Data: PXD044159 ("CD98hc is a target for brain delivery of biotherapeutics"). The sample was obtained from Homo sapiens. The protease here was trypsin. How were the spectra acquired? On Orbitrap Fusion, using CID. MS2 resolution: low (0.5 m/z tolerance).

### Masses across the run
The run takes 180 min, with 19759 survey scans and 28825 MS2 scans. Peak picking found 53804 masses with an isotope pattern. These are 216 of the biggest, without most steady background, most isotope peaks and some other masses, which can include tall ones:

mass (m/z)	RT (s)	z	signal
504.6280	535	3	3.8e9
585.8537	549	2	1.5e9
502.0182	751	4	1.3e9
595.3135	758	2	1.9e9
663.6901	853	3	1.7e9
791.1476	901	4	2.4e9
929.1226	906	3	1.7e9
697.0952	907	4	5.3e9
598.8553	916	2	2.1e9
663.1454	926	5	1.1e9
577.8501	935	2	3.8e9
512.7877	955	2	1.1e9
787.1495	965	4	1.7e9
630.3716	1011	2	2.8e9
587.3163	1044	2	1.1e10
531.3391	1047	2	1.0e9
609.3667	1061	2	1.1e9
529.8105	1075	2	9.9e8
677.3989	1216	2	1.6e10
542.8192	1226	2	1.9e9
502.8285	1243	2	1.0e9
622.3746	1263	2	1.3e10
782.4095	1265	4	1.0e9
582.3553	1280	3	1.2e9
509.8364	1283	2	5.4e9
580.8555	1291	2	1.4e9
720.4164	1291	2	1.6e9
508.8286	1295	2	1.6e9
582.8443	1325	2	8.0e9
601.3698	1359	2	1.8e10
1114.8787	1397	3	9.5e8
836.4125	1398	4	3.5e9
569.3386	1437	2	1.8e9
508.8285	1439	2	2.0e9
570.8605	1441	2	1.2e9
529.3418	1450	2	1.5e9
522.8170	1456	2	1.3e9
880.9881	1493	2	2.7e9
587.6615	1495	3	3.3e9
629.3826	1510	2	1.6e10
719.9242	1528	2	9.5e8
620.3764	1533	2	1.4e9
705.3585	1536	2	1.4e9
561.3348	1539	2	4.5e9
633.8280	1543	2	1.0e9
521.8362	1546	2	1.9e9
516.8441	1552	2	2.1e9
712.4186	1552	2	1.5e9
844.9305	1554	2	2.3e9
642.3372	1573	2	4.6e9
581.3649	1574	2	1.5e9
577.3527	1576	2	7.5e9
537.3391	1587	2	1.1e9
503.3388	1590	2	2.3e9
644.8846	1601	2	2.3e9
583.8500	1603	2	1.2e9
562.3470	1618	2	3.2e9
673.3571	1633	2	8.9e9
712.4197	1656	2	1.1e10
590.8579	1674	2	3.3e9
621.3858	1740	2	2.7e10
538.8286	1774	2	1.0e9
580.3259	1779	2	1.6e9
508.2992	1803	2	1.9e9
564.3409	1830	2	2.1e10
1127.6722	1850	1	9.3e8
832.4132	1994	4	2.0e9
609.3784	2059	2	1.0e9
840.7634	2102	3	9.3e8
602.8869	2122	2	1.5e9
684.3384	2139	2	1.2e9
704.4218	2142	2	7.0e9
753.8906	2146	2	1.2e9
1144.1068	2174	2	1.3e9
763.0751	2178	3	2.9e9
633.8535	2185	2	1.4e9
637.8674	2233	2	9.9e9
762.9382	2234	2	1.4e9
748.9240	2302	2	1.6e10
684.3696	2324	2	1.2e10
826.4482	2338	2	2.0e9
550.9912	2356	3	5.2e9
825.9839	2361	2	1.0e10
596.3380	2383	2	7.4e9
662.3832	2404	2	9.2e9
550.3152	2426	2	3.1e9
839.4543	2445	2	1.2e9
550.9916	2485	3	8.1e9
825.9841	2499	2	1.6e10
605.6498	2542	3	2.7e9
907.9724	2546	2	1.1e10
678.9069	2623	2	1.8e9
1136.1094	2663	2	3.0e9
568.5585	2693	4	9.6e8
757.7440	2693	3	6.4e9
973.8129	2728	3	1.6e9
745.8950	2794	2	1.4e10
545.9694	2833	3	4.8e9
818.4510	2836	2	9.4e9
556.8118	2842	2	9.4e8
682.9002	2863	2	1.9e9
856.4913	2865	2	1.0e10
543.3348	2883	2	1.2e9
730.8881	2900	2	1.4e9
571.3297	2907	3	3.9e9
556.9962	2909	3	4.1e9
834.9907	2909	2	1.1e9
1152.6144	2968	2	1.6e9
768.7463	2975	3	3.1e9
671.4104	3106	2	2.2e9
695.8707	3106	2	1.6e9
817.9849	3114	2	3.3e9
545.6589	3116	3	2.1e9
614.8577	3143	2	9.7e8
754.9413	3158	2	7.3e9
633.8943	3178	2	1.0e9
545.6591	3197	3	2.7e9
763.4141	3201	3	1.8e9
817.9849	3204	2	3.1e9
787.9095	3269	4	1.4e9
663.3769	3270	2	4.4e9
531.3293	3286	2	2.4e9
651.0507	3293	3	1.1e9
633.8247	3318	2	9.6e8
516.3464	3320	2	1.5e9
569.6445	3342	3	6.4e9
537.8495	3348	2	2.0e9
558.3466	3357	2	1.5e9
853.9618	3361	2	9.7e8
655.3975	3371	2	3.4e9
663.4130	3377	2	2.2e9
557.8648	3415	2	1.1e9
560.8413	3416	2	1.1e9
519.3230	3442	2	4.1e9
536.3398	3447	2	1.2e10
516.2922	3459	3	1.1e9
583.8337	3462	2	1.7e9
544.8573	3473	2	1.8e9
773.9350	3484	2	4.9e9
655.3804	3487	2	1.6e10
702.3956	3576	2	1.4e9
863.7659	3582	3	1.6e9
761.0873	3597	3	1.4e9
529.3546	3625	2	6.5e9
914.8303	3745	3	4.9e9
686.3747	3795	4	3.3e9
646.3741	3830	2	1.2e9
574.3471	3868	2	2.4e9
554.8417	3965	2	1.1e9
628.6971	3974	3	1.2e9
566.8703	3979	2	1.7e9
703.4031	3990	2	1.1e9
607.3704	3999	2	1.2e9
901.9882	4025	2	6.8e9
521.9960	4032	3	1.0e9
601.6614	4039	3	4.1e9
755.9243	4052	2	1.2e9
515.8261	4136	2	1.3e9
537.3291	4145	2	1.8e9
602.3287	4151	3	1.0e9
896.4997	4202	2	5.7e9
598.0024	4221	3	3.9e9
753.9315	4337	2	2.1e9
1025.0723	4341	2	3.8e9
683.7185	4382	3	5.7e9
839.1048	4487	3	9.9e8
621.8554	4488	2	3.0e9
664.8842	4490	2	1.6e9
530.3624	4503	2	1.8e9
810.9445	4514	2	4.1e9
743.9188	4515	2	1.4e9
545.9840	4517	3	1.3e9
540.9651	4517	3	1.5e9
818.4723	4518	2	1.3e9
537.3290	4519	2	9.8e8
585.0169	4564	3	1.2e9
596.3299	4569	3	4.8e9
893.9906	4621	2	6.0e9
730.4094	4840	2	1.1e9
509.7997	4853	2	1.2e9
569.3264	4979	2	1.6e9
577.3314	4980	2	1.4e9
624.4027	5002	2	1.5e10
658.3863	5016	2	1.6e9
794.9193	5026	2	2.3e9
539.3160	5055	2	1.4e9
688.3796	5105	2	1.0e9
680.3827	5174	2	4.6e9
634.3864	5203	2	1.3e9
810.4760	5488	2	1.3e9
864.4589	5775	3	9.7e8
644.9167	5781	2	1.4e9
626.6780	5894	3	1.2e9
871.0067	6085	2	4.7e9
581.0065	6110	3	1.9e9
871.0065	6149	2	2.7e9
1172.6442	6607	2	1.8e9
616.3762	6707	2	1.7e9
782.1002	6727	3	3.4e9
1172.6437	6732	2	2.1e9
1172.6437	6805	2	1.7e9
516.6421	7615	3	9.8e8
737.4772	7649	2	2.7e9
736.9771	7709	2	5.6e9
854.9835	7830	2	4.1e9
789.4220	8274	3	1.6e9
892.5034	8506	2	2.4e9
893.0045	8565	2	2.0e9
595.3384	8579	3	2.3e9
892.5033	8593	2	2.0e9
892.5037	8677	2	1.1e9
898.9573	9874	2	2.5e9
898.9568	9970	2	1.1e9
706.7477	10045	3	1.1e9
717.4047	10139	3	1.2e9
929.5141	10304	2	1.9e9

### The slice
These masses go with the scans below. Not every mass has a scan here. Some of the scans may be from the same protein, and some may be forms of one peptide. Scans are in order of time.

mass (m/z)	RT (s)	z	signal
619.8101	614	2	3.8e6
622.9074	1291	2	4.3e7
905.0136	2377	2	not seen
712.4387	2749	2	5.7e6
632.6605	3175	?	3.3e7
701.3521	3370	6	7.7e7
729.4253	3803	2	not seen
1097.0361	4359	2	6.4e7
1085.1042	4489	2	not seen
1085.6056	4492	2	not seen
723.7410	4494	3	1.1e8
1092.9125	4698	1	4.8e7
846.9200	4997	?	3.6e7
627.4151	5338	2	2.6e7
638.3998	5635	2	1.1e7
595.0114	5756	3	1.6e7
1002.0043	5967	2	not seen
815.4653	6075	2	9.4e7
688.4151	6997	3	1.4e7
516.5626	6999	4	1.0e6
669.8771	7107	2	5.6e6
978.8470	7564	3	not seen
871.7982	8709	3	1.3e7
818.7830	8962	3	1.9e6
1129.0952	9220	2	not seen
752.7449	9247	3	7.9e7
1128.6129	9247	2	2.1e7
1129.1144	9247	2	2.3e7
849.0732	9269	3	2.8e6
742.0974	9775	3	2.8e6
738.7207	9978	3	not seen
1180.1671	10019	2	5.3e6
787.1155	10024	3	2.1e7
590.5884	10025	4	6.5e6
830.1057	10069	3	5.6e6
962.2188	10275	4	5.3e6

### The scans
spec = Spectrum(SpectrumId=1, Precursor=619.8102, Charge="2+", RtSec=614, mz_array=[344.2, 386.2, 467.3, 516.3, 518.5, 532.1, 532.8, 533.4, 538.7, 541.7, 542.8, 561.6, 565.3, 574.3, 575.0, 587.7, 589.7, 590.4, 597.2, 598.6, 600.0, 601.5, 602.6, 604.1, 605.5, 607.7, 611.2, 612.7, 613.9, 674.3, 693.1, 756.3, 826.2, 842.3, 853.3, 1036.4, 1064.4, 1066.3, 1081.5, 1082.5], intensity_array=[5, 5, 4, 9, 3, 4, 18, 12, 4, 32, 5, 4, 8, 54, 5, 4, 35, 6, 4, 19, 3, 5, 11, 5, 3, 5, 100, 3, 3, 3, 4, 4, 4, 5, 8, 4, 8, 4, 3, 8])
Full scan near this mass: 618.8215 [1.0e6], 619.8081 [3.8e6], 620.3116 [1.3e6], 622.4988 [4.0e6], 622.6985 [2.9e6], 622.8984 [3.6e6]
Fragment matches: {"b1": 386.2, "b6^2+": 532.8, "y4": 565.3, "p-18^2+": 611.2, "b3": 674.3, "b4-17": 756.3, "y6": 853.3, "b6": 1064.4}
ID: [TMT6plex]-RC[Carbamidomethyl]QVC[Carbamidomethyl]MR
P(correct): 98%
Source protein: Collagen alpha-1(IV) chain (COL4A1, P02462)

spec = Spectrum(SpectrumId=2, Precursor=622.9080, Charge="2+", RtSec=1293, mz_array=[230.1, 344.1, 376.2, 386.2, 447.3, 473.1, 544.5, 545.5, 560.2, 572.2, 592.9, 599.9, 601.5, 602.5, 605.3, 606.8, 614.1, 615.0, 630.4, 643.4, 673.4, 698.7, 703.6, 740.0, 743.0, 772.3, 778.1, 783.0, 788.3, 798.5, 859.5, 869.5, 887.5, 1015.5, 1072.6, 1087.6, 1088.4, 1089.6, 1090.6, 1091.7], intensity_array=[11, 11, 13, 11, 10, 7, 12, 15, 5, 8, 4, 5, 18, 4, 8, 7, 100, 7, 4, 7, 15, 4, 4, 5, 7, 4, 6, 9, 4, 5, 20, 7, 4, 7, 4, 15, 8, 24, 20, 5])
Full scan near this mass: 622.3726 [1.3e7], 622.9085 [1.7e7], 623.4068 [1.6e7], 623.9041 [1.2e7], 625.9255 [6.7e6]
Fragment matches: {"y1": 376.2, "b1": 386.2, "y2": 447.3, "y3": 560.2, "b3": 572.2, "p-18^2+": 614.1, "y4": 673.4, "b5": 798.5, "y6": 859.5, "b6": 869.5}
ID: [TMT6plex]-RGEIIAK[TMT6plex]
P(correct): 70%
Close rivals: other [30%]

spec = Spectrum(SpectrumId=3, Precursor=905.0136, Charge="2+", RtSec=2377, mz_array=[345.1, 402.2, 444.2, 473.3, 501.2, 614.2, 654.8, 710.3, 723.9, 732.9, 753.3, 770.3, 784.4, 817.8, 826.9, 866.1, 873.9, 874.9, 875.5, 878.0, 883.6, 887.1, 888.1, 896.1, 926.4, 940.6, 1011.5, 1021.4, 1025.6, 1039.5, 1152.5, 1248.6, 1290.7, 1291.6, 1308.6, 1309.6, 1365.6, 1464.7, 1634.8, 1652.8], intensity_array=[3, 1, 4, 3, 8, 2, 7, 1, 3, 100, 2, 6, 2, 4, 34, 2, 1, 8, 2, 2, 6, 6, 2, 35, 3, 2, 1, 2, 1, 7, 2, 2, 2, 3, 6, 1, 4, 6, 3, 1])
Fragment matches: {"b1": 345.1, "b2": 402.2, "y4": 444.2, "a3": 473.3, "b3": 501.2, "y13^2+": 654.8, "y15^2+": 732.9, "y7-17": 753.3, "y7": 770.3, "b6": 784.4, "p-18^2+": 896.1, "y9": 926.4, "b9-18": 1021.4, "b9": 1039.5, "b10": 1152.5, "y13-18": 1290.7, "y13-17": 1291.6, "y13": 1308.6, "y13 iso1": 1309.6, "b12": 1365.6, "y15": 1464.7, "b15": 1634.8}
ID: [TMT6plex]-DGVP[Oxidation]GLVGVP[Oxidation]GRP[Oxidation]GVR
P(correct): 75%
Close rivals: other [25%]
Source protein: Collagen alpha-1(XXI) chain (COL21A1, Q96P44), if the peptide is right

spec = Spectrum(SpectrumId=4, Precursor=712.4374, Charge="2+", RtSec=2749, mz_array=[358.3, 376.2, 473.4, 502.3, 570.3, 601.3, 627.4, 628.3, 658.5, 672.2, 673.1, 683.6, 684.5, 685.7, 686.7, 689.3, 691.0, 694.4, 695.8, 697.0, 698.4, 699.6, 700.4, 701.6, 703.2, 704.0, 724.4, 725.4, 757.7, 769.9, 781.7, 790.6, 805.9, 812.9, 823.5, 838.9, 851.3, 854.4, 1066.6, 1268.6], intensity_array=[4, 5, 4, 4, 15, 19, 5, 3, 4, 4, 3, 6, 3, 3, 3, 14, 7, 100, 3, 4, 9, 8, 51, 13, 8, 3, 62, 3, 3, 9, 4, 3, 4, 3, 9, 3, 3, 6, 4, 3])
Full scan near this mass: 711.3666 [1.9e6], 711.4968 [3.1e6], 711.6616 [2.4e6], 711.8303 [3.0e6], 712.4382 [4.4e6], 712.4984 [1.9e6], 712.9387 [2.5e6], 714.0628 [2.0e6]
Fragment matches: {"y1": 376.2, "y2": 473.4, "b3": 502.3, "y3": 570.3, "b4": 601.3, "y4": 627.4, "b5": 700.4, "b5 iso1": 701.6, "p-18^2+": 703.2, "y5": 724.4, "y5 iso1": 725.4, "y6": 823.5, "b7": 854.4, "y9": 1066.6}
ID: [TMT6plex]-QGSVVPGPPK[TMT6plex]
P(correct): 99%
Source protein: Microtubule-associated protein 6 (MAP6, Q96JE9)

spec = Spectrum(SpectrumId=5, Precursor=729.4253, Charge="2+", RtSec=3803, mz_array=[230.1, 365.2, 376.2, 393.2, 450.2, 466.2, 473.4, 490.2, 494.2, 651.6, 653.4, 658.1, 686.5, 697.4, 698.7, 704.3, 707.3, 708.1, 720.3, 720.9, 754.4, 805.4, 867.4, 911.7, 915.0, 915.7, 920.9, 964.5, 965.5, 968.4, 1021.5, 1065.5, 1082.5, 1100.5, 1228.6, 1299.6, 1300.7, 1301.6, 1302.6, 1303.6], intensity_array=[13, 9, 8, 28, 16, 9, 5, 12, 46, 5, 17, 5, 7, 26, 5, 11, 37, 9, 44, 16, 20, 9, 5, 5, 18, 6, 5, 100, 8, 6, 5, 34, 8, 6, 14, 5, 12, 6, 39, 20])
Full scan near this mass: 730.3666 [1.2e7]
Fragment matches: {"a1": 365.2, "y1": 376.2, "b1": 393.2, "a2": 466.2, "y2": 490.2, "b2": 494.2, "y3": 653.4, "b4-18": 686.5, "b4": 704.3, "p-18^2+": 720.3, "y4": 754.4, "b5": 805.4, "y5": 867.4, "y6": 964.5, "y6 iso1": 965.5, "b6": 968.4, "y7": 1065.5, "b7": 1082.5}
ID: [TMT6plex]-YTPLTYNK[TMT6plex]
P(correct): 99%
Source protein: Sodium- and chloride-dependent GABA transporter 2 (SLC6A13, Q9NSD5)

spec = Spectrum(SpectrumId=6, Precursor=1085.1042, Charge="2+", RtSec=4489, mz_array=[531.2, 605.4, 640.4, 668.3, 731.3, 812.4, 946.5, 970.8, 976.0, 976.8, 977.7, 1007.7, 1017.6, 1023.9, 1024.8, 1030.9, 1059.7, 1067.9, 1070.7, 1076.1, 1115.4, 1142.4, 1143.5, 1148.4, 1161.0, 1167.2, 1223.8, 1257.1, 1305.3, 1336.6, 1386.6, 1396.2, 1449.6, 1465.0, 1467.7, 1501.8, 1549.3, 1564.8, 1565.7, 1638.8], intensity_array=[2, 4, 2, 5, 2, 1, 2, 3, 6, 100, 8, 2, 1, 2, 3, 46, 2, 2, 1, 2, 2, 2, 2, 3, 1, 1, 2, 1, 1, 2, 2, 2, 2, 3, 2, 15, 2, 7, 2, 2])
Fragment matches: {"b3": 531.2, "y3": 605.4, "a4": 640.4, "b4": 668.3, "y6": 946.5, "p-18^2+": 1076.1, "y8": 1148.4, "b9": 1223.8, "b10": 1336.6, "b11": 1449.6, "y11": 1501.8, "b12": 1564.8, "b12 iso1": 1565.7, "y12": 1638.8}
ID: [TMT6plex]-TLSHPQQMALLDQTK[TMT6plex]
P(correct): 99%
Source protein: Talin-1 (TLN1, Q9Y490)

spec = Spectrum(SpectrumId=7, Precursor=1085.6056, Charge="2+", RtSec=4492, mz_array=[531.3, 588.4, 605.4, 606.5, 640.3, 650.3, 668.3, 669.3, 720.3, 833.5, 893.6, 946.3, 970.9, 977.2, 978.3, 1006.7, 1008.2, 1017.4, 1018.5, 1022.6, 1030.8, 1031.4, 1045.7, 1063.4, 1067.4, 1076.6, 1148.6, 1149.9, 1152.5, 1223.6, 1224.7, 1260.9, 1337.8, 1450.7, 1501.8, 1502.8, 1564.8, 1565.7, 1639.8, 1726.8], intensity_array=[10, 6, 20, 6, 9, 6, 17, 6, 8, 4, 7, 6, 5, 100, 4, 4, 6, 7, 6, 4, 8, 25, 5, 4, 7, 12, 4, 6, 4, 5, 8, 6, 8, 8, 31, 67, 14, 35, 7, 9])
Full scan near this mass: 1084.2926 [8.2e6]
Compared with scan 6, this peptide measures about 1.00 Da heavier. The peaks in common include scan 6's b3, b4, y3 and y8.
Fragment matches: {"b3": 531.3, "y3-17": 588.4, "y3": 605.4, "y3 iso1": 606.5, "a4": 640.3, "b4-18": 650.3, "b4": 668.3, "b4 iso1": 669.3, "y4": 720.3, "y5": 833.5, "b6": 893.6, "y7": 1017.4, "b7": 1022.6, "p-18^2+": 1076.6, "y8": 1148.6, "b9": 1224.7, "b10": 1337.8, "b11": 1450.7, "y11": 1502.8, "b12": 1565.7, "y12": 1639.8, "y13": 1726.8}
ID: [TMT6plex]-TLSHPQQ[Deamidated]MALLDQTK[TMT6plex]
P(correct): 70%
Close rivals: [TMT6plex]-TLSHPQ[Deamidated]QMALLDQTK[TMT6plex] [20%]; [TMT6plex]-TLSHPQQMALLDQTK[TMT6plex] at M+1 [5%]
Source protein: Talin-1 (TLN1, Q9Y490)

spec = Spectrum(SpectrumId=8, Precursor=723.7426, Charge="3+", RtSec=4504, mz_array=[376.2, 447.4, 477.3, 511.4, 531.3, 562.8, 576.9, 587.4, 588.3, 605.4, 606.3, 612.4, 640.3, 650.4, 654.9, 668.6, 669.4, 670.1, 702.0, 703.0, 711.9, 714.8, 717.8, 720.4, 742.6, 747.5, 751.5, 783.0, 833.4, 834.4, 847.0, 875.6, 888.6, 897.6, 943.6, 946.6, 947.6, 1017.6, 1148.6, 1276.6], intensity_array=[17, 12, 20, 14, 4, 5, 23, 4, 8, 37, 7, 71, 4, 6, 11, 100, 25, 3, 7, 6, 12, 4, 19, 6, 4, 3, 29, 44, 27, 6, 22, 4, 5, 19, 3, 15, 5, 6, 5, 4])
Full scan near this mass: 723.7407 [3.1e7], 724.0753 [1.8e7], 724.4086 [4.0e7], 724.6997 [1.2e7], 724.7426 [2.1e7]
Same neutral mass as scan 6, at another charge and at about the same time. Recurring here: that scan's b3, y3, y6 and y8.
Fragment matches: {"y1": 376.2, "b6^2+": 447.4, "y2": 477.3, "b7^2+": 511.4, "b3": 531.3, "b8^2+": 576.9, "y3-18": 587.4, "y3-17": 588.3, "y3": 605.4, "y3 iso1": 606.3, "b9^2+": 612.4, "b4-18": 650.4, "b10^2+": 668.6, "p-18^3+": 717.8, "y4": 720.4, "y11-18^2+": 742.6, "b5-18": 747.5, "y11^2+": 751.5, "b12^2+": 783.0, "y5": 833.4, "y5 iso1": 834.4, "b13^2+": 847.0, "b14-18^2+": 888.6, "b14^2+": 897.6, "y6": 946.6, "y6 iso1": 947.6, "y7": 1017.6, "y8": 1148.6, "y9": 1276.6}
ID: [TMT6plex]-TLSHPQQMALLDQTK[TMT6plex]
P(correct): 99%
Source protein: Talin-1 (TLN1, Q9Y490)

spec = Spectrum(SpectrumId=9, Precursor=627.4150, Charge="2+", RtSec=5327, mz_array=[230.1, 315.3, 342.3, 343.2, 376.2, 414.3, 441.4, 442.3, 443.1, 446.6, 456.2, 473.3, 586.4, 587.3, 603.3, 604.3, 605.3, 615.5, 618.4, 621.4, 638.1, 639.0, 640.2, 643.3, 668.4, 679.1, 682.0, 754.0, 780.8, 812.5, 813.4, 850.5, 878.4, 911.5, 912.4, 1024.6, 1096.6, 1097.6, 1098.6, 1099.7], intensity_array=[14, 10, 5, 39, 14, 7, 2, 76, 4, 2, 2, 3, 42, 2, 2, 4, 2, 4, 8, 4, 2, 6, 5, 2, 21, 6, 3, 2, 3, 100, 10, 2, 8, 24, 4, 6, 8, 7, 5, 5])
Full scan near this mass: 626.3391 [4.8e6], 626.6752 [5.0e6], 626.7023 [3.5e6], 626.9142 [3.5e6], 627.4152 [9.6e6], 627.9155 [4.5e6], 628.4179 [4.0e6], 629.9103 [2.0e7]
Fragment matches: {"a1": 315.3, "b1": 343.2, "y1": 376.2, "a2": 414.3, "b2": 442.3, "b2 iso1": 443.1, "y6^2+": 456.2, "y3": 586.4, "y3 iso1": 587.3, "p-18^2+": 618.4, "b4": 668.4, "y5": 812.5, "y5 iso1": 813.4, "a6": 850.5, "b6": 878.4, "y6": 911.5, "y6 iso1": 912.4}
ID: [TMT6plex]-IVPEPLK[TMT6plex]
P(correct): 90%
Source protein: Microtubule-associated protein 6 (MAP6, Q96JE9)

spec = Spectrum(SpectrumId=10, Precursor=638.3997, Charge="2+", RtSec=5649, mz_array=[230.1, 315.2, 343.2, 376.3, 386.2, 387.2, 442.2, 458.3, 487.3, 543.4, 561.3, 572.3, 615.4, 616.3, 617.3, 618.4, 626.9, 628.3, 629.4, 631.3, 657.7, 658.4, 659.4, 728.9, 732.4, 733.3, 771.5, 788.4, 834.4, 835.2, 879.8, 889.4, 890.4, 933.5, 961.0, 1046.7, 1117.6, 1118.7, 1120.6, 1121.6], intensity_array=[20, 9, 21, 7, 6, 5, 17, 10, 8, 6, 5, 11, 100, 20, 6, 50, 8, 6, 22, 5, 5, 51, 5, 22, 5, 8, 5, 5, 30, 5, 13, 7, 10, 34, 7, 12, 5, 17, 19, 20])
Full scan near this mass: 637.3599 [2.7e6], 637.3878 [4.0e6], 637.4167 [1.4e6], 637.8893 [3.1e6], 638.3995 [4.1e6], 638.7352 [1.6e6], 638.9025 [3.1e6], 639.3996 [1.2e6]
Fragment matches: {"a1": 315.2, "b1": 343.2, "y1": 376.3, "y6-18^2+": 458.3, "y2-18": 487.3, "b3": 543.4, "y3": 618.4, "p-18^2+": 629.4, "b4": 658.4, "b4 iso1": 659.4, "y4": 733.3, "b5": 771.5, "y6": 933.5}
ID: [TMT6plex]-LSLDLEK[TMT6plex]
P(correct): 65%
Close rivals: [TMT6plex]-LDTVLEK[TMT6plex] [25%]
The fragments do not clearly separate these candidates.
Source protein: Centromere-associated protein E (CENPE, Q02224), if the peptide is right

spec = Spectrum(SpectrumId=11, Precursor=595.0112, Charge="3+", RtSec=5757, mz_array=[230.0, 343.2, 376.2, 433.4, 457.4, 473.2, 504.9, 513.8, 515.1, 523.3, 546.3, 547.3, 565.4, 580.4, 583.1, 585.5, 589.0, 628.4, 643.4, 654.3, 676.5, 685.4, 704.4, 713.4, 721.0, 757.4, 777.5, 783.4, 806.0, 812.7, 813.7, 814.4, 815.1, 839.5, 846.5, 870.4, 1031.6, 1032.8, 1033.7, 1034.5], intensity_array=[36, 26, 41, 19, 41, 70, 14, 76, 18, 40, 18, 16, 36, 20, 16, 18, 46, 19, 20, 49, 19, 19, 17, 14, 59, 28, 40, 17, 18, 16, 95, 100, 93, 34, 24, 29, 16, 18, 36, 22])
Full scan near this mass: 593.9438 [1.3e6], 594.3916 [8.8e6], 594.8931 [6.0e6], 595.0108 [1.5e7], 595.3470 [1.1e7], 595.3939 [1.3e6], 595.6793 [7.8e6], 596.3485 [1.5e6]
Fragment matches: {"b1": 343.2, "y1": 376.2, "b6^2+": 457.4, "y6-18^2+": 504.9, "y6^2+": 513.8, "b3": 515.1, "y2": 523.3, "b8^2+": 565.4, "p-18^3+": 589.0, "b4": 628.4, "y3": 654.3, "y9-18^2+": 676.5, "y9^2+": 685.4, "b10^2+": 704.4, "y10^2+": 721.0, "b5": 757.4, "y4": 783.4, "y5": 870.4}
ID: [TMT6plex]-LATIERSEMFK[TMT6plex]
P(correct): 99%
Source protein: Collagen alpha-1(IV) chain (COL4A1, P02462)

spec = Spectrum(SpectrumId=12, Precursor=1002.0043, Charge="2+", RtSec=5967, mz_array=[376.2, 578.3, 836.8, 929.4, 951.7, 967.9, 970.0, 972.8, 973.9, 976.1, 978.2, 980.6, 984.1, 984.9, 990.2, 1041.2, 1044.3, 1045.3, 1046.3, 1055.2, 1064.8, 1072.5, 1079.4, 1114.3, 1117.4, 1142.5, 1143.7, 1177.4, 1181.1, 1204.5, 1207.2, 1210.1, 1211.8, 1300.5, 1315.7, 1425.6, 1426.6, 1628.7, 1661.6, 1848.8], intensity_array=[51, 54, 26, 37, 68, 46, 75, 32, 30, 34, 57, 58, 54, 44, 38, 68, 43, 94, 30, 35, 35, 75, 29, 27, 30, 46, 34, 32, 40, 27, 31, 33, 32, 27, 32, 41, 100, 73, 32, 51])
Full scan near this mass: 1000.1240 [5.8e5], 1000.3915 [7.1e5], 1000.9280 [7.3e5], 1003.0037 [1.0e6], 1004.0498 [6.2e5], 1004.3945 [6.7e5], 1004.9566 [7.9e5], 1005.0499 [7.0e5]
Fragment matches: {"y1": 376.2, "y3": 578.3, "y8": 1142.5, "y8 iso1": 1143.7, "b10": 1425.6}
ID: [TMT6plex]-LWC[Carbamidomethyl]ATTSNFDSDK[TMT6plex]
P(correct): 90%
Source protein: Matrix metalloproteinase-9 (MMP9, P14780)

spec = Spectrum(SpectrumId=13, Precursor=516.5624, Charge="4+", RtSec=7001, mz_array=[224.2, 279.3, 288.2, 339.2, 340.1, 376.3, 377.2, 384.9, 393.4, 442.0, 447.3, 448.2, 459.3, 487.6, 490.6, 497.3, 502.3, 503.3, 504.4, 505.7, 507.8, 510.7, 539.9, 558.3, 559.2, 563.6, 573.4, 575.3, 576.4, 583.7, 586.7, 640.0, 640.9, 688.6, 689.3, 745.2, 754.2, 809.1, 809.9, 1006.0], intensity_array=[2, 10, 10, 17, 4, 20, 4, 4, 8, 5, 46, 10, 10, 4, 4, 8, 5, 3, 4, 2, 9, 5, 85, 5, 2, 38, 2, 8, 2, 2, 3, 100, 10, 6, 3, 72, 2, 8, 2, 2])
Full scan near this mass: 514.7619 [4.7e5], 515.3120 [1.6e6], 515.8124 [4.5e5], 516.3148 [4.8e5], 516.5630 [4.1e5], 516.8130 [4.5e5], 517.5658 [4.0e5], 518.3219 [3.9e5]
Fragment matches: {"y2^2+": 224.2, "y3^2+": 288.2, "y1": 376.3, "y1 iso1": 377.2, "y5^2+ or b5^2+": 393.4, "y2": 447.3, "y2 iso1": 448.2, "b7^2+": 507.8, "y3-17": 558.3, "y3": 575.3, "y3 iso1": 576.4, "y10^2+ or b10^2+": 640.0, "b12^2+": 745.2, "b13^2+": 809.1}
ID: [TMT6plex]-ISEILLDHGAPIQAK[TMT6plex]
P(correct): 99%
Source protein: Ankyrin-1 (ANK1, P16157)

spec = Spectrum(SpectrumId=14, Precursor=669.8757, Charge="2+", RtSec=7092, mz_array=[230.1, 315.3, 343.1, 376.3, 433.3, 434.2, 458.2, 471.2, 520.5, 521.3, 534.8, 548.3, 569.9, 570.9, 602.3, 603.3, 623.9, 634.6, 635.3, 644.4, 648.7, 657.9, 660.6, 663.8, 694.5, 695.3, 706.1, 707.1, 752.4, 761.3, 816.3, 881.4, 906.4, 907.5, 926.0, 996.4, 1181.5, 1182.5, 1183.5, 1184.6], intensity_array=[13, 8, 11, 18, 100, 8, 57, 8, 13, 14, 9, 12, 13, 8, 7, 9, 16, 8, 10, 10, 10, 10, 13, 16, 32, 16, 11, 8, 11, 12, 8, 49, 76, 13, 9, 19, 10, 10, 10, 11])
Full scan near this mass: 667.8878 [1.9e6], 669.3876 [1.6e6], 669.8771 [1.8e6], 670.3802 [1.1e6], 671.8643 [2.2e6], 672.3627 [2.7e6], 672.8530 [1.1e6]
Fragment matches: {"a1": 315.3, "b1": 343.1, "y1": 376.3, "y2": 433.3, "y2 iso1": 434.2, "b2": 458.2, "y3": 548.3, "b3": 644.4, "p-18^2+": 660.6, "y4": 695.3, "y5": 881.4, "b5": 906.4, "b5 iso1": 907.5, "y6": 996.4}
ID: [TMT6plex]-IDWFDGK[TMT6plex]
P(correct): 99%
Source protein: TATA-binding protein-associated factor 2N (TAF15, Q92804) (or a close relative)

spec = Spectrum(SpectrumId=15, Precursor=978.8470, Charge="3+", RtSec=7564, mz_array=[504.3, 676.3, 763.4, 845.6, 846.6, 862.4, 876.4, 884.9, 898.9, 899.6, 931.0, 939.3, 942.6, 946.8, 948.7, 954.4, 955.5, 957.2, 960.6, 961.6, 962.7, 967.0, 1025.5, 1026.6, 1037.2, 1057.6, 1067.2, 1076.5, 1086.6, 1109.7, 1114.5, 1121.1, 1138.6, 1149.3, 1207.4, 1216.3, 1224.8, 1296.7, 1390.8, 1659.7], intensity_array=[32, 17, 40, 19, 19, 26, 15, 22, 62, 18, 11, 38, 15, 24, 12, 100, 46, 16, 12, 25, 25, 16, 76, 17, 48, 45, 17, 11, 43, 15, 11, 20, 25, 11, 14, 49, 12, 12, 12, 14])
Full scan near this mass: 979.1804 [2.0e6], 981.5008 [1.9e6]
Fragment matches: {"y2": 504.3, "y4": 676.3, "y5": 763.4, "y6": 862.4, "b14^2+": 898.9, "y15^2+": 939.3, "b6": 942.6, "y7": 1025.5, "y7 iso1": 1026.6, "b16^2+": 1037.2, "b7": 1057.6, "b17^2+": 1086.6, "b8": 1114.5, "b18-18^2+": 1121.1, "y8": 1138.6, "b20^2+": 1216.3, "y21^2+": 1296.7, "b13": 1659.7}
ID: [TMT6plex]-LLVC[Carbamidomethyl]NIDGC[Carbamidomethyl]LTNGHIYVSGDQK[TMT6plex]
P(correct): 99%
Source protein: N-acylneuraminate cytidylyltransferase (CMAS, Q8NFW8)

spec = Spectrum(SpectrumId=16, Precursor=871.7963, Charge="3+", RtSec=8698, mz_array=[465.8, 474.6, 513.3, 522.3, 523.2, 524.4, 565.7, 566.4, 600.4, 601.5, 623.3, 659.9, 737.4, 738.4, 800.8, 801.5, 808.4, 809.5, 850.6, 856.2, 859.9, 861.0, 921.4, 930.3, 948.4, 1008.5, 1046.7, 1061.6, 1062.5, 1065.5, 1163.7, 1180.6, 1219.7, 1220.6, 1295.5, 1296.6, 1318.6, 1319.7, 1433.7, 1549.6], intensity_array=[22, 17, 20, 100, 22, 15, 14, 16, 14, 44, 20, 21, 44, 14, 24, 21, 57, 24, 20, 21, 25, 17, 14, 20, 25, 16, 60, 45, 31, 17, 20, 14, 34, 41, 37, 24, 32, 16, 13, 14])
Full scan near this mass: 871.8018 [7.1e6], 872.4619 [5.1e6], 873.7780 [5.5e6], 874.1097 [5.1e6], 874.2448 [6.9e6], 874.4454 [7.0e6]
Fragment matches: {"b3": 513.3, "y4": 522.3, "y4 iso1": 523.2, "b4": 600.4, "y5": 623.3, "b11^2+": 659.9, "y6": 737.4, "y6 iso1": 738.4, "y7": 808.4, "y7 iso1": 809.5, "y8": 921.4, "b7": 948.4, "y9": 1008.5, "b19^2+": 1046.7, "b8": 1061.6, "b8 iso1": 1062.5, "y10": 1065.5, "b21^2+": 1163.7, "y11": 1180.6, "b10": 1219.7, "b22^2+": 1220.6, "y12": 1295.5, "y12 iso1": 1296.6, "b11": 1318.6, "b11 iso1": 1319.7, "b12": 1433.7}
ID: [TMT6plex]-LGLSFNSISAVDN[Deamidated]GSLANTPHLR
P(correct): 95%
Source protein: Decorin (DCN, P07585)

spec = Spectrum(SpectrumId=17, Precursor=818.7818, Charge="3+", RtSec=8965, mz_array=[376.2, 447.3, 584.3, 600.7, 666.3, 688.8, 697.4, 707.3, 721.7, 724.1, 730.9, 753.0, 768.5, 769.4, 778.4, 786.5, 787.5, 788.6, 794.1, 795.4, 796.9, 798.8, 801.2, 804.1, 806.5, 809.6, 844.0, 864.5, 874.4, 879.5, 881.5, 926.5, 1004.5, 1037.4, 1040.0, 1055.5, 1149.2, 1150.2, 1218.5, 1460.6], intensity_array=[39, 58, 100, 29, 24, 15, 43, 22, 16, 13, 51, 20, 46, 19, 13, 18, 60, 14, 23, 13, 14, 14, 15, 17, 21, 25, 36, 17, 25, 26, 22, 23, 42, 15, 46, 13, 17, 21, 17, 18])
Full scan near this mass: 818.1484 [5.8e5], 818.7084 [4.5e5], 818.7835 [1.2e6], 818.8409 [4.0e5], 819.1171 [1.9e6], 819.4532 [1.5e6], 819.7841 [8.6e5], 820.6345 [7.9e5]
Fragment matches: {"y1": 376.2, "y2": 447.3, "y3": 584.3, "b9-18^2+": 600.7, "b10^2+": 666.3, "y4": 697.4, "b4": 707.3, "b11-18^2+": 721.7, "b11^2+": 730.9, "y5": 768.5, "y5 iso1": 769.4, "b12-18^2+ or y12-18^2+": 778.4, "b12^2+ or y12^2+": 787.5, "b13^2+": 844.0, "y6-17": 864.5, "y14^2+": 874.4, "b14^2+": 879.5, "y6": 881.5, "b16^2+": 1004.5, "b8-18": 1037.4, "b17^2+": 1040.0, "b8": 1055.5, "b9": 1218.5, "b11": 1460.6}
ID: [TMT6plex]-QSFDSSSSYLELLALHAK[TMT6plex]
P(correct): 99%
Source protein: Ras-like protein family member 12 (RASL12, Q9NYN1)

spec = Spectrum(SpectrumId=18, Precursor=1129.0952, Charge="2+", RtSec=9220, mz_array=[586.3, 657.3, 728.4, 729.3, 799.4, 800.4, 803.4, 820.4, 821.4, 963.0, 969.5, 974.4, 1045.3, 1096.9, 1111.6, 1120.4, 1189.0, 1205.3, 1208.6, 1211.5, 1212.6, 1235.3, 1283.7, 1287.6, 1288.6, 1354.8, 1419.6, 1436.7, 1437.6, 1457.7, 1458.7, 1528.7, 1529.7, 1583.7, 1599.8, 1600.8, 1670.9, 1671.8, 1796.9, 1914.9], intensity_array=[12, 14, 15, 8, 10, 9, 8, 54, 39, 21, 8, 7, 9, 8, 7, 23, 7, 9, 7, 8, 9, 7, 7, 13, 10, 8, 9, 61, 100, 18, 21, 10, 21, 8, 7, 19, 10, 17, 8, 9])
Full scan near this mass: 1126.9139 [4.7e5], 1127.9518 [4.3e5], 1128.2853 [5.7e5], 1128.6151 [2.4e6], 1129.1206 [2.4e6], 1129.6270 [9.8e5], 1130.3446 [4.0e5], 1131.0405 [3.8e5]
Fragment matches: {"b3": 586.3, "b4": 657.3, "b5": 728.4, "b5 iso1": 729.3, "b6": 799.4, "b8": 969.5, "y9": 974.4, "b10": 1212.6, "b11": 1283.7, "y12": 1288.6, "b12": 1354.8, "b13-18": 1437.6, "y14": 1458.7, "y15": 1529.7, "y16-17": 1583.7, "y16": 1600.8, "y17": 1671.8, "b16": 1796.9, "y19": 1914.9}
ID: [TMT6plex]-LNEAAAGLNQ[Deamidated]AATELVQASR
P(correct): 75%
Close rivals: [TMT6plex]-LNEAAAGLN[Deamidated]QAATELVQASR [15%]
Too few site-determining ions to place the modification firmly.
Source protein: Talin-1 (TLN1, Q9Y490)

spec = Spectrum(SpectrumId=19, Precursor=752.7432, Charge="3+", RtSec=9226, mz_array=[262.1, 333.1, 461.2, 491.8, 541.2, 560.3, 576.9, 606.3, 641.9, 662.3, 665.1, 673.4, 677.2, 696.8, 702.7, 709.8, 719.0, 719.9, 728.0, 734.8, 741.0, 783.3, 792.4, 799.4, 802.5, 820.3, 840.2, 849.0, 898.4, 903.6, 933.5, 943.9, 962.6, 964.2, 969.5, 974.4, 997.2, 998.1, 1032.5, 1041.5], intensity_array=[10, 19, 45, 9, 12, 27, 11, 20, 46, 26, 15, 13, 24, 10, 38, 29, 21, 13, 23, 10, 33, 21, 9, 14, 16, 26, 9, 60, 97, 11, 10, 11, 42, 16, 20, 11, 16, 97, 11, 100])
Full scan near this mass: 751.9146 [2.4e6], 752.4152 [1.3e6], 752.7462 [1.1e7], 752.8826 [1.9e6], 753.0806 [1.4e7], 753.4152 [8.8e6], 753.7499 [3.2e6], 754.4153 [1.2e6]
Fragment matches: {"y2": 262.1, "y3": 333.1, "y4": 461.2, "y5": 560.3, "b10^2+": 606.3, "b11^2+": 641.9, "y6": 673.4, "b12^2+": 677.2, "b13-18^2+": 719.0, "b13^2+": 728.0, "b14^2+": 792.4, "b6": 799.4, "y7": 802.5, "b15^2+": 849.0, "b16^2+": 898.4, "b17^2+": 962.6, "b8": 969.5, "y9": 974.4, "b18^2+": 998.1, "b19-18^2+": 1032.5, "b19^2+": 1041.5}
ID: [TMT6plex]-LNEAAAGLNQAATELVQASR
P(correct): 99%
Source protein: Talin-1 (TLN1, Q9Y490)

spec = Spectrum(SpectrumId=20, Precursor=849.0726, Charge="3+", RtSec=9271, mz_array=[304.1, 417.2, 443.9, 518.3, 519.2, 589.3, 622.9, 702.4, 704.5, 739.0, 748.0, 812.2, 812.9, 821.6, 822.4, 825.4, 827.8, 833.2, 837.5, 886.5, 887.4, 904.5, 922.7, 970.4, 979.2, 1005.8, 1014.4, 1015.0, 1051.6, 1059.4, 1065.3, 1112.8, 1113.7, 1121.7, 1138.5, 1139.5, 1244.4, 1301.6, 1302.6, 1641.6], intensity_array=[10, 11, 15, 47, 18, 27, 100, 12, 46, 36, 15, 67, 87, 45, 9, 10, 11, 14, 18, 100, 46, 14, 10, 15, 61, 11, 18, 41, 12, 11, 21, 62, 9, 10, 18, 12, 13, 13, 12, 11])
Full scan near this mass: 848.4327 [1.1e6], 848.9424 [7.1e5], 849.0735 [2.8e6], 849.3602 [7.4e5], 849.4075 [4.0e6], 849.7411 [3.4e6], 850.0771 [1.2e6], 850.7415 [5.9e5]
Fragment matches: {"y2": 304.1, "y3": 417.2, "y4": 518.3, "y4 iso1": 519.2, "y5": 589.3, "b9^2+": 622.9, "y6": 702.4, "b10^2+": 704.5, "b11-18^2+": 739.0, "b11^2+": 748.0, "b12-18^2+": 812.2, "b12^2+": 821.6, "b5": 825.4, "y7": 904.5, "b13^2+": 922.7, "b14^2+": 979.2, "b15^2+": 1014.4, "y8": 1051.6, "b7": 1059.4, "b16^2+": 1065.3, "b17-18^2+": 1112.8, "b17^2+": 1121.7, "y9": 1138.5, "y9 iso1": 1139.5, "b9": 1244.4, "y10": 1301.6, "y10 iso1": 1302.6, "b12": 1641.6}
ID: [TMT6plex]-GTC[Carbamidomethyl]NYYANAYSFW[Oxidation]LATIER
P(correct): 90%
Source protein: Collagen alpha-1(IV) chain (COL4A1, P02462)

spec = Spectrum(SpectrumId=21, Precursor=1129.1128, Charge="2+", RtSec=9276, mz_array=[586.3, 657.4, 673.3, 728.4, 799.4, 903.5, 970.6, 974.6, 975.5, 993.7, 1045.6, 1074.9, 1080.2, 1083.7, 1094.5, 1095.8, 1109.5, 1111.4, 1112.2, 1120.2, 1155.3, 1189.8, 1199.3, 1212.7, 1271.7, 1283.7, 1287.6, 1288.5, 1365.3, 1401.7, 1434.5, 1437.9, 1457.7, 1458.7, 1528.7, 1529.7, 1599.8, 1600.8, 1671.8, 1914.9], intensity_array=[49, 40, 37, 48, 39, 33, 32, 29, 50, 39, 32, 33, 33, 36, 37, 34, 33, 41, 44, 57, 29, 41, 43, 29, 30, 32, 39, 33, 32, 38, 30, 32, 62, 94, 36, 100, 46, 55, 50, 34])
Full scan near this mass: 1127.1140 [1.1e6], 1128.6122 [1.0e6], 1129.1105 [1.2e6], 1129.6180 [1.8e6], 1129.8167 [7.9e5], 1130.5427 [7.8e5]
Against scan 19, this peptide measures about 1.00 Da heavier. Shared peaks include that scan's b6, y6 and y9.
Fragment matches: {"b3": 586.3, "b4": 657.4, "y6": 673.3, "b5": 728.4, "b6": 799.4, "y8": 903.5, "y9": 974.6, "y10": 1045.6, "b9": 1083.7, "p-18^2+": 1120.2, "b10": 1212.7, "b11": 1283.7, "y13": 1401.7, "y14": 1458.7, "y15": 1529.7, "y16": 1600.8, "y17": 1671.8, "y19": 1914.9}
ID: [TMT6plex]-LNEAAAGLNQ[Deamidated]AATELVQASR
P(correct): 80%
Close rivals: other [20%]
Source protein: Talin-1 (TLN1, Q9Y490), if the peptide is right

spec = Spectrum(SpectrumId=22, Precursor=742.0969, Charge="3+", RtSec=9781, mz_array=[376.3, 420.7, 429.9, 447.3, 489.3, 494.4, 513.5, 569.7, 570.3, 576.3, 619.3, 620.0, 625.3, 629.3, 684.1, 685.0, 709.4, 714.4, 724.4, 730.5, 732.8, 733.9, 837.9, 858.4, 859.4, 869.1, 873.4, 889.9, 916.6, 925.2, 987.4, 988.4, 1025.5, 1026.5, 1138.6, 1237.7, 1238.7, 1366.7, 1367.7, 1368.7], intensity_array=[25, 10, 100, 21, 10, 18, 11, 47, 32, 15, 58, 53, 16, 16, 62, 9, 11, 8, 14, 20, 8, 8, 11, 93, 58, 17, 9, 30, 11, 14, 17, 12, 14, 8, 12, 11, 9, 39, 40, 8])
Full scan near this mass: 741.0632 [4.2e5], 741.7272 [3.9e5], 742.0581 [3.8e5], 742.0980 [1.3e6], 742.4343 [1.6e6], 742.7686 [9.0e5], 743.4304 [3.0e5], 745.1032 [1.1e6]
Fragment matches: {"y1": 376.3, "y6^2+": 429.9, "y2": 447.3, "y7^2+": 494.4, "b8^2+": 569.7, "y3": 576.3, "b9^2+": 619.3, "b4": 629.3, "b10^2+": 684.1, "b5-18": 724.4, "b11^2+ or y11-18^2+": 732.8, "y6": 858.4, "y6 iso1": 859.4, "b14^2+": 889.9, "b15^2+": 925.2, "y7": 987.4, "y7 iso1": 988.4, "b7": 1025.5, "b7 iso1": 1026.5, "b8": 1138.6, "b9": 1237.7, "b9 iso1": 1238.7, "b10": 1366.7}
ID: [TMT6plex]-TLANLPWIVEPGQEAK[TMT6plex]
P(correct): 99%
Source protein: Isoform 2 of Ankyrin repeat and sterile alpha motif domain-containing protein 1B (ANKS1B, Q7Z6G8-2) (or a close relative)

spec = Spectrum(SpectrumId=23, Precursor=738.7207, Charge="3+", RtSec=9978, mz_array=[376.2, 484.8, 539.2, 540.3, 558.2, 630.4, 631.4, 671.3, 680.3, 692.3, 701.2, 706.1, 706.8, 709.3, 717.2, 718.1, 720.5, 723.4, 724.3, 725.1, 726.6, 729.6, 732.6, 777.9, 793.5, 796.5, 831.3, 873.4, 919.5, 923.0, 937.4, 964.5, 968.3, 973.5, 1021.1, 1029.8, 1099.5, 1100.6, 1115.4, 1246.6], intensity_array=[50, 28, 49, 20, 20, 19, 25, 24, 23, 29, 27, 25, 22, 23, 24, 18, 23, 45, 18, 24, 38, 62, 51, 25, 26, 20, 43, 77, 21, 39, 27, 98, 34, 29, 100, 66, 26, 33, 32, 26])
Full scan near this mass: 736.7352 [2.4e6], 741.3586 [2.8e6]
Fragment matches: {"y8^2+": 484.8, "y9^2+": 558.2, "b4": 630.4, "y11^2+": 671.3, "b10^2+": 692.3, "p-18^3+": 732.6, "b12^2+": 793.5, "y7": 831.3, "b6 or b13^2+": 873.4, "b14^2+": 923.0, "b15-18^2+": 964.5, "y8": 968.3, "b15^2+": 973.5, "b16-18^2+": 1021.1, "b16^2+": 1029.8, "b8": 1099.5, "y9": 1115.4, "b9": 1246.6}
ID: [TMT6plex]-VSTLQDLLFHSDC[Carbamidomethyl]VTLH
P(correct): 99%
Source protein: C-terminal-binding protein 1 (CTBP1, Q13363)

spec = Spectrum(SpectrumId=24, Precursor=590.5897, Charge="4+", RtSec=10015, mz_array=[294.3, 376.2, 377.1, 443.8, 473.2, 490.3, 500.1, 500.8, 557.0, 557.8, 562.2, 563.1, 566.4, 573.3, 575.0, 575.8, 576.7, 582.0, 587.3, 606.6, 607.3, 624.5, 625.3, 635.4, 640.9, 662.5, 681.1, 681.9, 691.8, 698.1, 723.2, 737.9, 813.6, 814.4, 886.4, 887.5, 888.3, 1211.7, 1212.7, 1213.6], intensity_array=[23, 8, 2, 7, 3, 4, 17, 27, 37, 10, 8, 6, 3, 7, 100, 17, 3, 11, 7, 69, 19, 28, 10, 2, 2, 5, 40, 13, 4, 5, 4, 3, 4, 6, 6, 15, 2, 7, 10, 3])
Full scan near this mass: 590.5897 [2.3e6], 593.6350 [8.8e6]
Fragment matches: {"y3^2+": 294.3, "y1": 376.2, "y1 iso1": 377.1, "y2-17": 473.2, "y2": 490.3, "b8^2+": 557.0, "y8^2+": 575.0, "y3": 587.3, "b9^2+": 606.6, "y9^2+": 624.5, "y10^2+": 681.1, "b5": 723.2, "b13-18^2+": 813.6, "b6": 886.4, "b14^2+": 887.5, "b9": 1211.7}
ID: [TMT6plex]-LPPGEYILVPSTFEPNK[TMT6plex]
P(correct): 99%
Source protein: Calpain-2 catalytic subunit (CAPN2, P17655)

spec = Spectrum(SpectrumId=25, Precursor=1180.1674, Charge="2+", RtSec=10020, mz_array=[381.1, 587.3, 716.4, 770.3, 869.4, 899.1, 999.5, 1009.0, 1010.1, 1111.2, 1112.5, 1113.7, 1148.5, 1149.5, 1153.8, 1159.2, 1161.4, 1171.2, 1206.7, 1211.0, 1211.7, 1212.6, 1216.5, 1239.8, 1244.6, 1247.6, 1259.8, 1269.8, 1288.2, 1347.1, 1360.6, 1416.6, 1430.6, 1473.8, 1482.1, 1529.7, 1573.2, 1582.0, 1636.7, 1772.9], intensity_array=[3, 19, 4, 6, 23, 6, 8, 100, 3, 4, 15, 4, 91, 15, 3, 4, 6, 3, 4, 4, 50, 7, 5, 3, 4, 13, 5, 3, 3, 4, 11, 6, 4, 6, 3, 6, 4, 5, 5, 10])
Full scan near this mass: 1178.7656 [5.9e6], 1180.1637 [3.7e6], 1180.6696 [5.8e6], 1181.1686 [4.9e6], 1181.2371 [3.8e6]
Fragment matches: {"y3": 587.3, "y4": 716.4, "b6-17": 869.4, "b7": 999.5, "y16^2+": 1009.0, "b8": 1112.5, "y8": 1148.5, "y8 iso1": 1149.5, "p-18^2+": 1171.2, "b9": 1211.7, "b9 iso1": 1212.6, "y9": 1247.6, "y10": 1360.6, "y11": 1473.8, "y12": 1636.7, "b14": 1772.9}
ID: [TMT6plex]-LPPGEYILVPSTFEPNK[TMT6plex]
P(correct): 99%
Source protein: Calpain-2 catalytic subunit (CAPN2, P17655)

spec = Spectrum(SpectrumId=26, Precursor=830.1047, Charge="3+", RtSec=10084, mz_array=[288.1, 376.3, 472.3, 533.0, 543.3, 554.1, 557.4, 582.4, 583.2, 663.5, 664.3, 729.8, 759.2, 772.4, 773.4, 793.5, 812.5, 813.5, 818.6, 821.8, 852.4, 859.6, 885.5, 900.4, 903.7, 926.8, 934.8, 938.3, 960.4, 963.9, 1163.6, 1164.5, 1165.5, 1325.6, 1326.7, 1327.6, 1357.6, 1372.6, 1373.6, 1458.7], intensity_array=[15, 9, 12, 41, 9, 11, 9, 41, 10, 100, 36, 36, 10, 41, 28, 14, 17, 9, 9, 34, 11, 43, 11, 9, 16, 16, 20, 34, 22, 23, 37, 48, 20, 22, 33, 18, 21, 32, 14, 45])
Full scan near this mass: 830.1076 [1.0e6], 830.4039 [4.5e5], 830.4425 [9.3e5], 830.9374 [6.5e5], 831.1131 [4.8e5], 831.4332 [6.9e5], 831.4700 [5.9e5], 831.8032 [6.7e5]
Fragment matches: {"y1": 376.3, "b8^2+": 533.0, "y3-17": 543.3, "y8^2+": 557.4, "b9^2+": 582.4, "y10^2+": 663.5, "y5": 772.4, "b13^2+": 793.5, "y13^2+": 821.8, "y6-18": 885.5, "b9": 1163.6, "y10": 1325.6, "b11-18": 1357.6}
ID: [TMT6plex]-ANASIC[Carbamidomethyl]FAVPDPLMPDPSK[TMT6plex]
P(correct): 90%
Source protein: Interferon-inducible double-stranded RNA-dependent protein kinase activator A (PRKRA, O75569)

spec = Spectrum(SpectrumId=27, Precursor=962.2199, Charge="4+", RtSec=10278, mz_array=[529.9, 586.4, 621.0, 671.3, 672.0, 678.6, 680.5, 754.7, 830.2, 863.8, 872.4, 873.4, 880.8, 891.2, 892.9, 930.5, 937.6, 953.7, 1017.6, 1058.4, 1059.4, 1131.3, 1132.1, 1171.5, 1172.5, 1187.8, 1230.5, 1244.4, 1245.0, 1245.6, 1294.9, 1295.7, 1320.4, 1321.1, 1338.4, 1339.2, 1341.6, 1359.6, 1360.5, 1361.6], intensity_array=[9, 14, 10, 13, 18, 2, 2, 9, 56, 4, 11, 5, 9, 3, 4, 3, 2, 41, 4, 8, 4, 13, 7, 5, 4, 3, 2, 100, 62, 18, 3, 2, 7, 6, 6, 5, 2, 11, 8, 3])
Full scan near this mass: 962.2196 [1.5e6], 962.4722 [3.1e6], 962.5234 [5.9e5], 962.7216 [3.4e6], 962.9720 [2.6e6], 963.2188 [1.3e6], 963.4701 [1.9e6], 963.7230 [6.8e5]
Fragment matches: {"b6^2+": 529.9, "b7^2+": 586.4, "y20^3+": 754.7, "y22^3+": 830.2, "b5": 872.4, "b5 iso1": 873.4, "b6": 1058.4, "b6 iso1": 1059.4, "y20^2+": 1131.3, "b7": 1171.5, "b7 iso1": 1172.5, "y22^2+": 1244.4, "y23^2+": 1294.9, "y24^2+": 1338.4, "b9-18": 1341.6, "b9": 1359.6, "b9 iso1": 1360.5}
ID: [TMT6plex]-NDYSYWLSTPEPM[Oxidation]PMSMAPITGENIRPFISR
P(correct): 20%
Close rivals: [TMT6plex]-NDYSYWLSTPEPMPMSM[Oxidation]APITGENIRPFISR [20%]; [TMT6plex]-NDYSYWLSTPEPMPM[Oxidation]SMAPITGENIRPFISR [20%]; other [40%]
Too few site-determining ions to place the modification firmly.
Source protein: Collagen alpha-1(IV) chain (COL4A1, P02462), if the peptide is right

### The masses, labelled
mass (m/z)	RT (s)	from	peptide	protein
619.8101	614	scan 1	[TMT6plex]-RC[Carbamidomethyl]QVC[Carbamidomethyl]MR	COL4A1
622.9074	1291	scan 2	[TMT6plex]-RGEIIAK[TMT6plex] (uncertain)	-
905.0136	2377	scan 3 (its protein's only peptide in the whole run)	[TMT6plex]-DGVP[Oxidation]GLVGVP[Oxidation]GRP[Oxidation]GVR (uncertain)	COL21A1, if the peptide is right (rests on one peptide)
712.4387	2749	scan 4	[TMT6plex]-QGSVVPGPPK[TMT6plex]	MAP6
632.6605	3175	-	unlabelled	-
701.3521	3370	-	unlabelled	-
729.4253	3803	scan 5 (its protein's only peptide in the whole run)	[TMT6plex]-YTPLTYNK[TMT6plex]	SLC6A13 (rests on one peptide)
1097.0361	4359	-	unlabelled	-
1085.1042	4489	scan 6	[TMT6plex]-TLSHPQQMALLDQTK[TMT6plex]	TLN1
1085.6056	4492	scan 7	[TMT6plex]-TLSHPQQ[Deamidated]MALLDQTK[TMT6plex] (modification uncertain)	TLN1
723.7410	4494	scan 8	[TMT6plex]-TLSHPQQMALLDQTK[TMT6plex]	TLN1
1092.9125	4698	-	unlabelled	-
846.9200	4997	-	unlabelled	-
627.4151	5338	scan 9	[TMT6plex]-IVPEPLK[TMT6plex]	MAP6
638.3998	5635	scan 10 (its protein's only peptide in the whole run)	[TMT6plex]-LSLDLEK[TMT6plex] (uncertain)	CENPE, if the peptide is right (rests on one peptide)
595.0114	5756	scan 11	[TMT6plex]-LATIERSEMFK[TMT6plex]	COL4A1
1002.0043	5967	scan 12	[TMT6plex]-LWC[Carbamidomethyl]ATTSNFDSDK[TMT6plex]	MMP9
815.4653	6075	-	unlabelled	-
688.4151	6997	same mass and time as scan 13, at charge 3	[TMT6plex]-ISEILLDHGAPIQAK[TMT6plex]	ANK1
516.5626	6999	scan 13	[TMT6plex]-ISEILLDHGAPIQAK[TMT6plex]	ANK1
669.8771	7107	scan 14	[TMT6plex]-IDWFDGK[TMT6plex]	TAF15 (or a close relative)
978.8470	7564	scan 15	[TMT6plex]-LLVC[Carbamidomethyl]NIDGC[Carbamidomethyl]LTNGHIYVSGDQK[TMT6plex]	CMAS
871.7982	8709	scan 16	[TMT6plex]-LGLSFNSISAVDN[Deamidated]GSLANTPHLR	DCN
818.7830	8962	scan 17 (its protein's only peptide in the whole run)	[TMT6plex]-QSFDSSSSYLELLALHAK[TMT6plex]	RASL12 (rests on one peptide)
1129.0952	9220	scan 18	[TMT6plex]-LNEAAAGLNQ[Deamidated]AATELVQASR (site uncertain)	TLN1
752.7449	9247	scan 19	[TMT6plex]-LNEAAAGLNQAATELVQASR	TLN1
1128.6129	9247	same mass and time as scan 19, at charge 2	[TMT6plex]-LNEAAAGLNQAATELVQASR	TLN1
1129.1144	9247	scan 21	[TMT6plex]-LNEAAAGLNQ[Deamidated]AATELVQASR (uncertain)	TLN1, if the peptide is right
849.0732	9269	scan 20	[TMT6plex]-GTC[Carbamidomethyl]NYYANAYSFW[Oxidation]LATIER	COL4A1
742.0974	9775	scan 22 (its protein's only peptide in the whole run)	[TMT6plex]-TLANLPWIVEPGQEAK[TMT6plex]	ANKS1B (or a close relative) (rests on one peptide)
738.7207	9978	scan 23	[TMT6plex]-VSTLQDLLFHSDC[Carbamidomethyl]VTLH	CTBP1
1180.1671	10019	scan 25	[TMT6plex]-LPPGEYILVPSTFEPNK[TMT6plex]	CAPN2
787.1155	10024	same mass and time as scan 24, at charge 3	[TMT6plex]-LPPGEYILVPSTFEPNK[TMT6plex]	CAPN2
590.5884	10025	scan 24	[TMT6plex]-LPPGEYILVPSTFEPNK[TMT6plex]	CAPN2
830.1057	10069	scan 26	[TMT6plex]-ANASIC[Carbamidomethyl]FAVPDPLMPDPSK[TMT6plex]	PRKRA
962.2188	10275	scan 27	[TMT6plex]-NDYSYWLSTPEPM[Oxidation]PMSMAPITGENIRPFISR (only a guess)	COL4A1, if the peptide is right

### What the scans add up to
- Scans 1, 11 and 20: 3 peptides of Collagen alpha-1(IV) chain (COL4A1, P02462). These scans cover residues 1620-1643 and 1661-1667 of its 1669 residues. Scan 27 may belong here too.
- Scans 4 and 9: 2 peptides of Microtubule-associated protein 6 (MAP6, Q96JE9). These scans cover residues 485-494 and 741-747 of its 813 residues.
- Scans 6, 7, 8, 18 and 19: 2 peptides of Talin-1 (TLN1, Q9Y490). These scans cover residues 1242-1261 and 1752-1766 of its 2541 residues. Scan 21 may belong here too.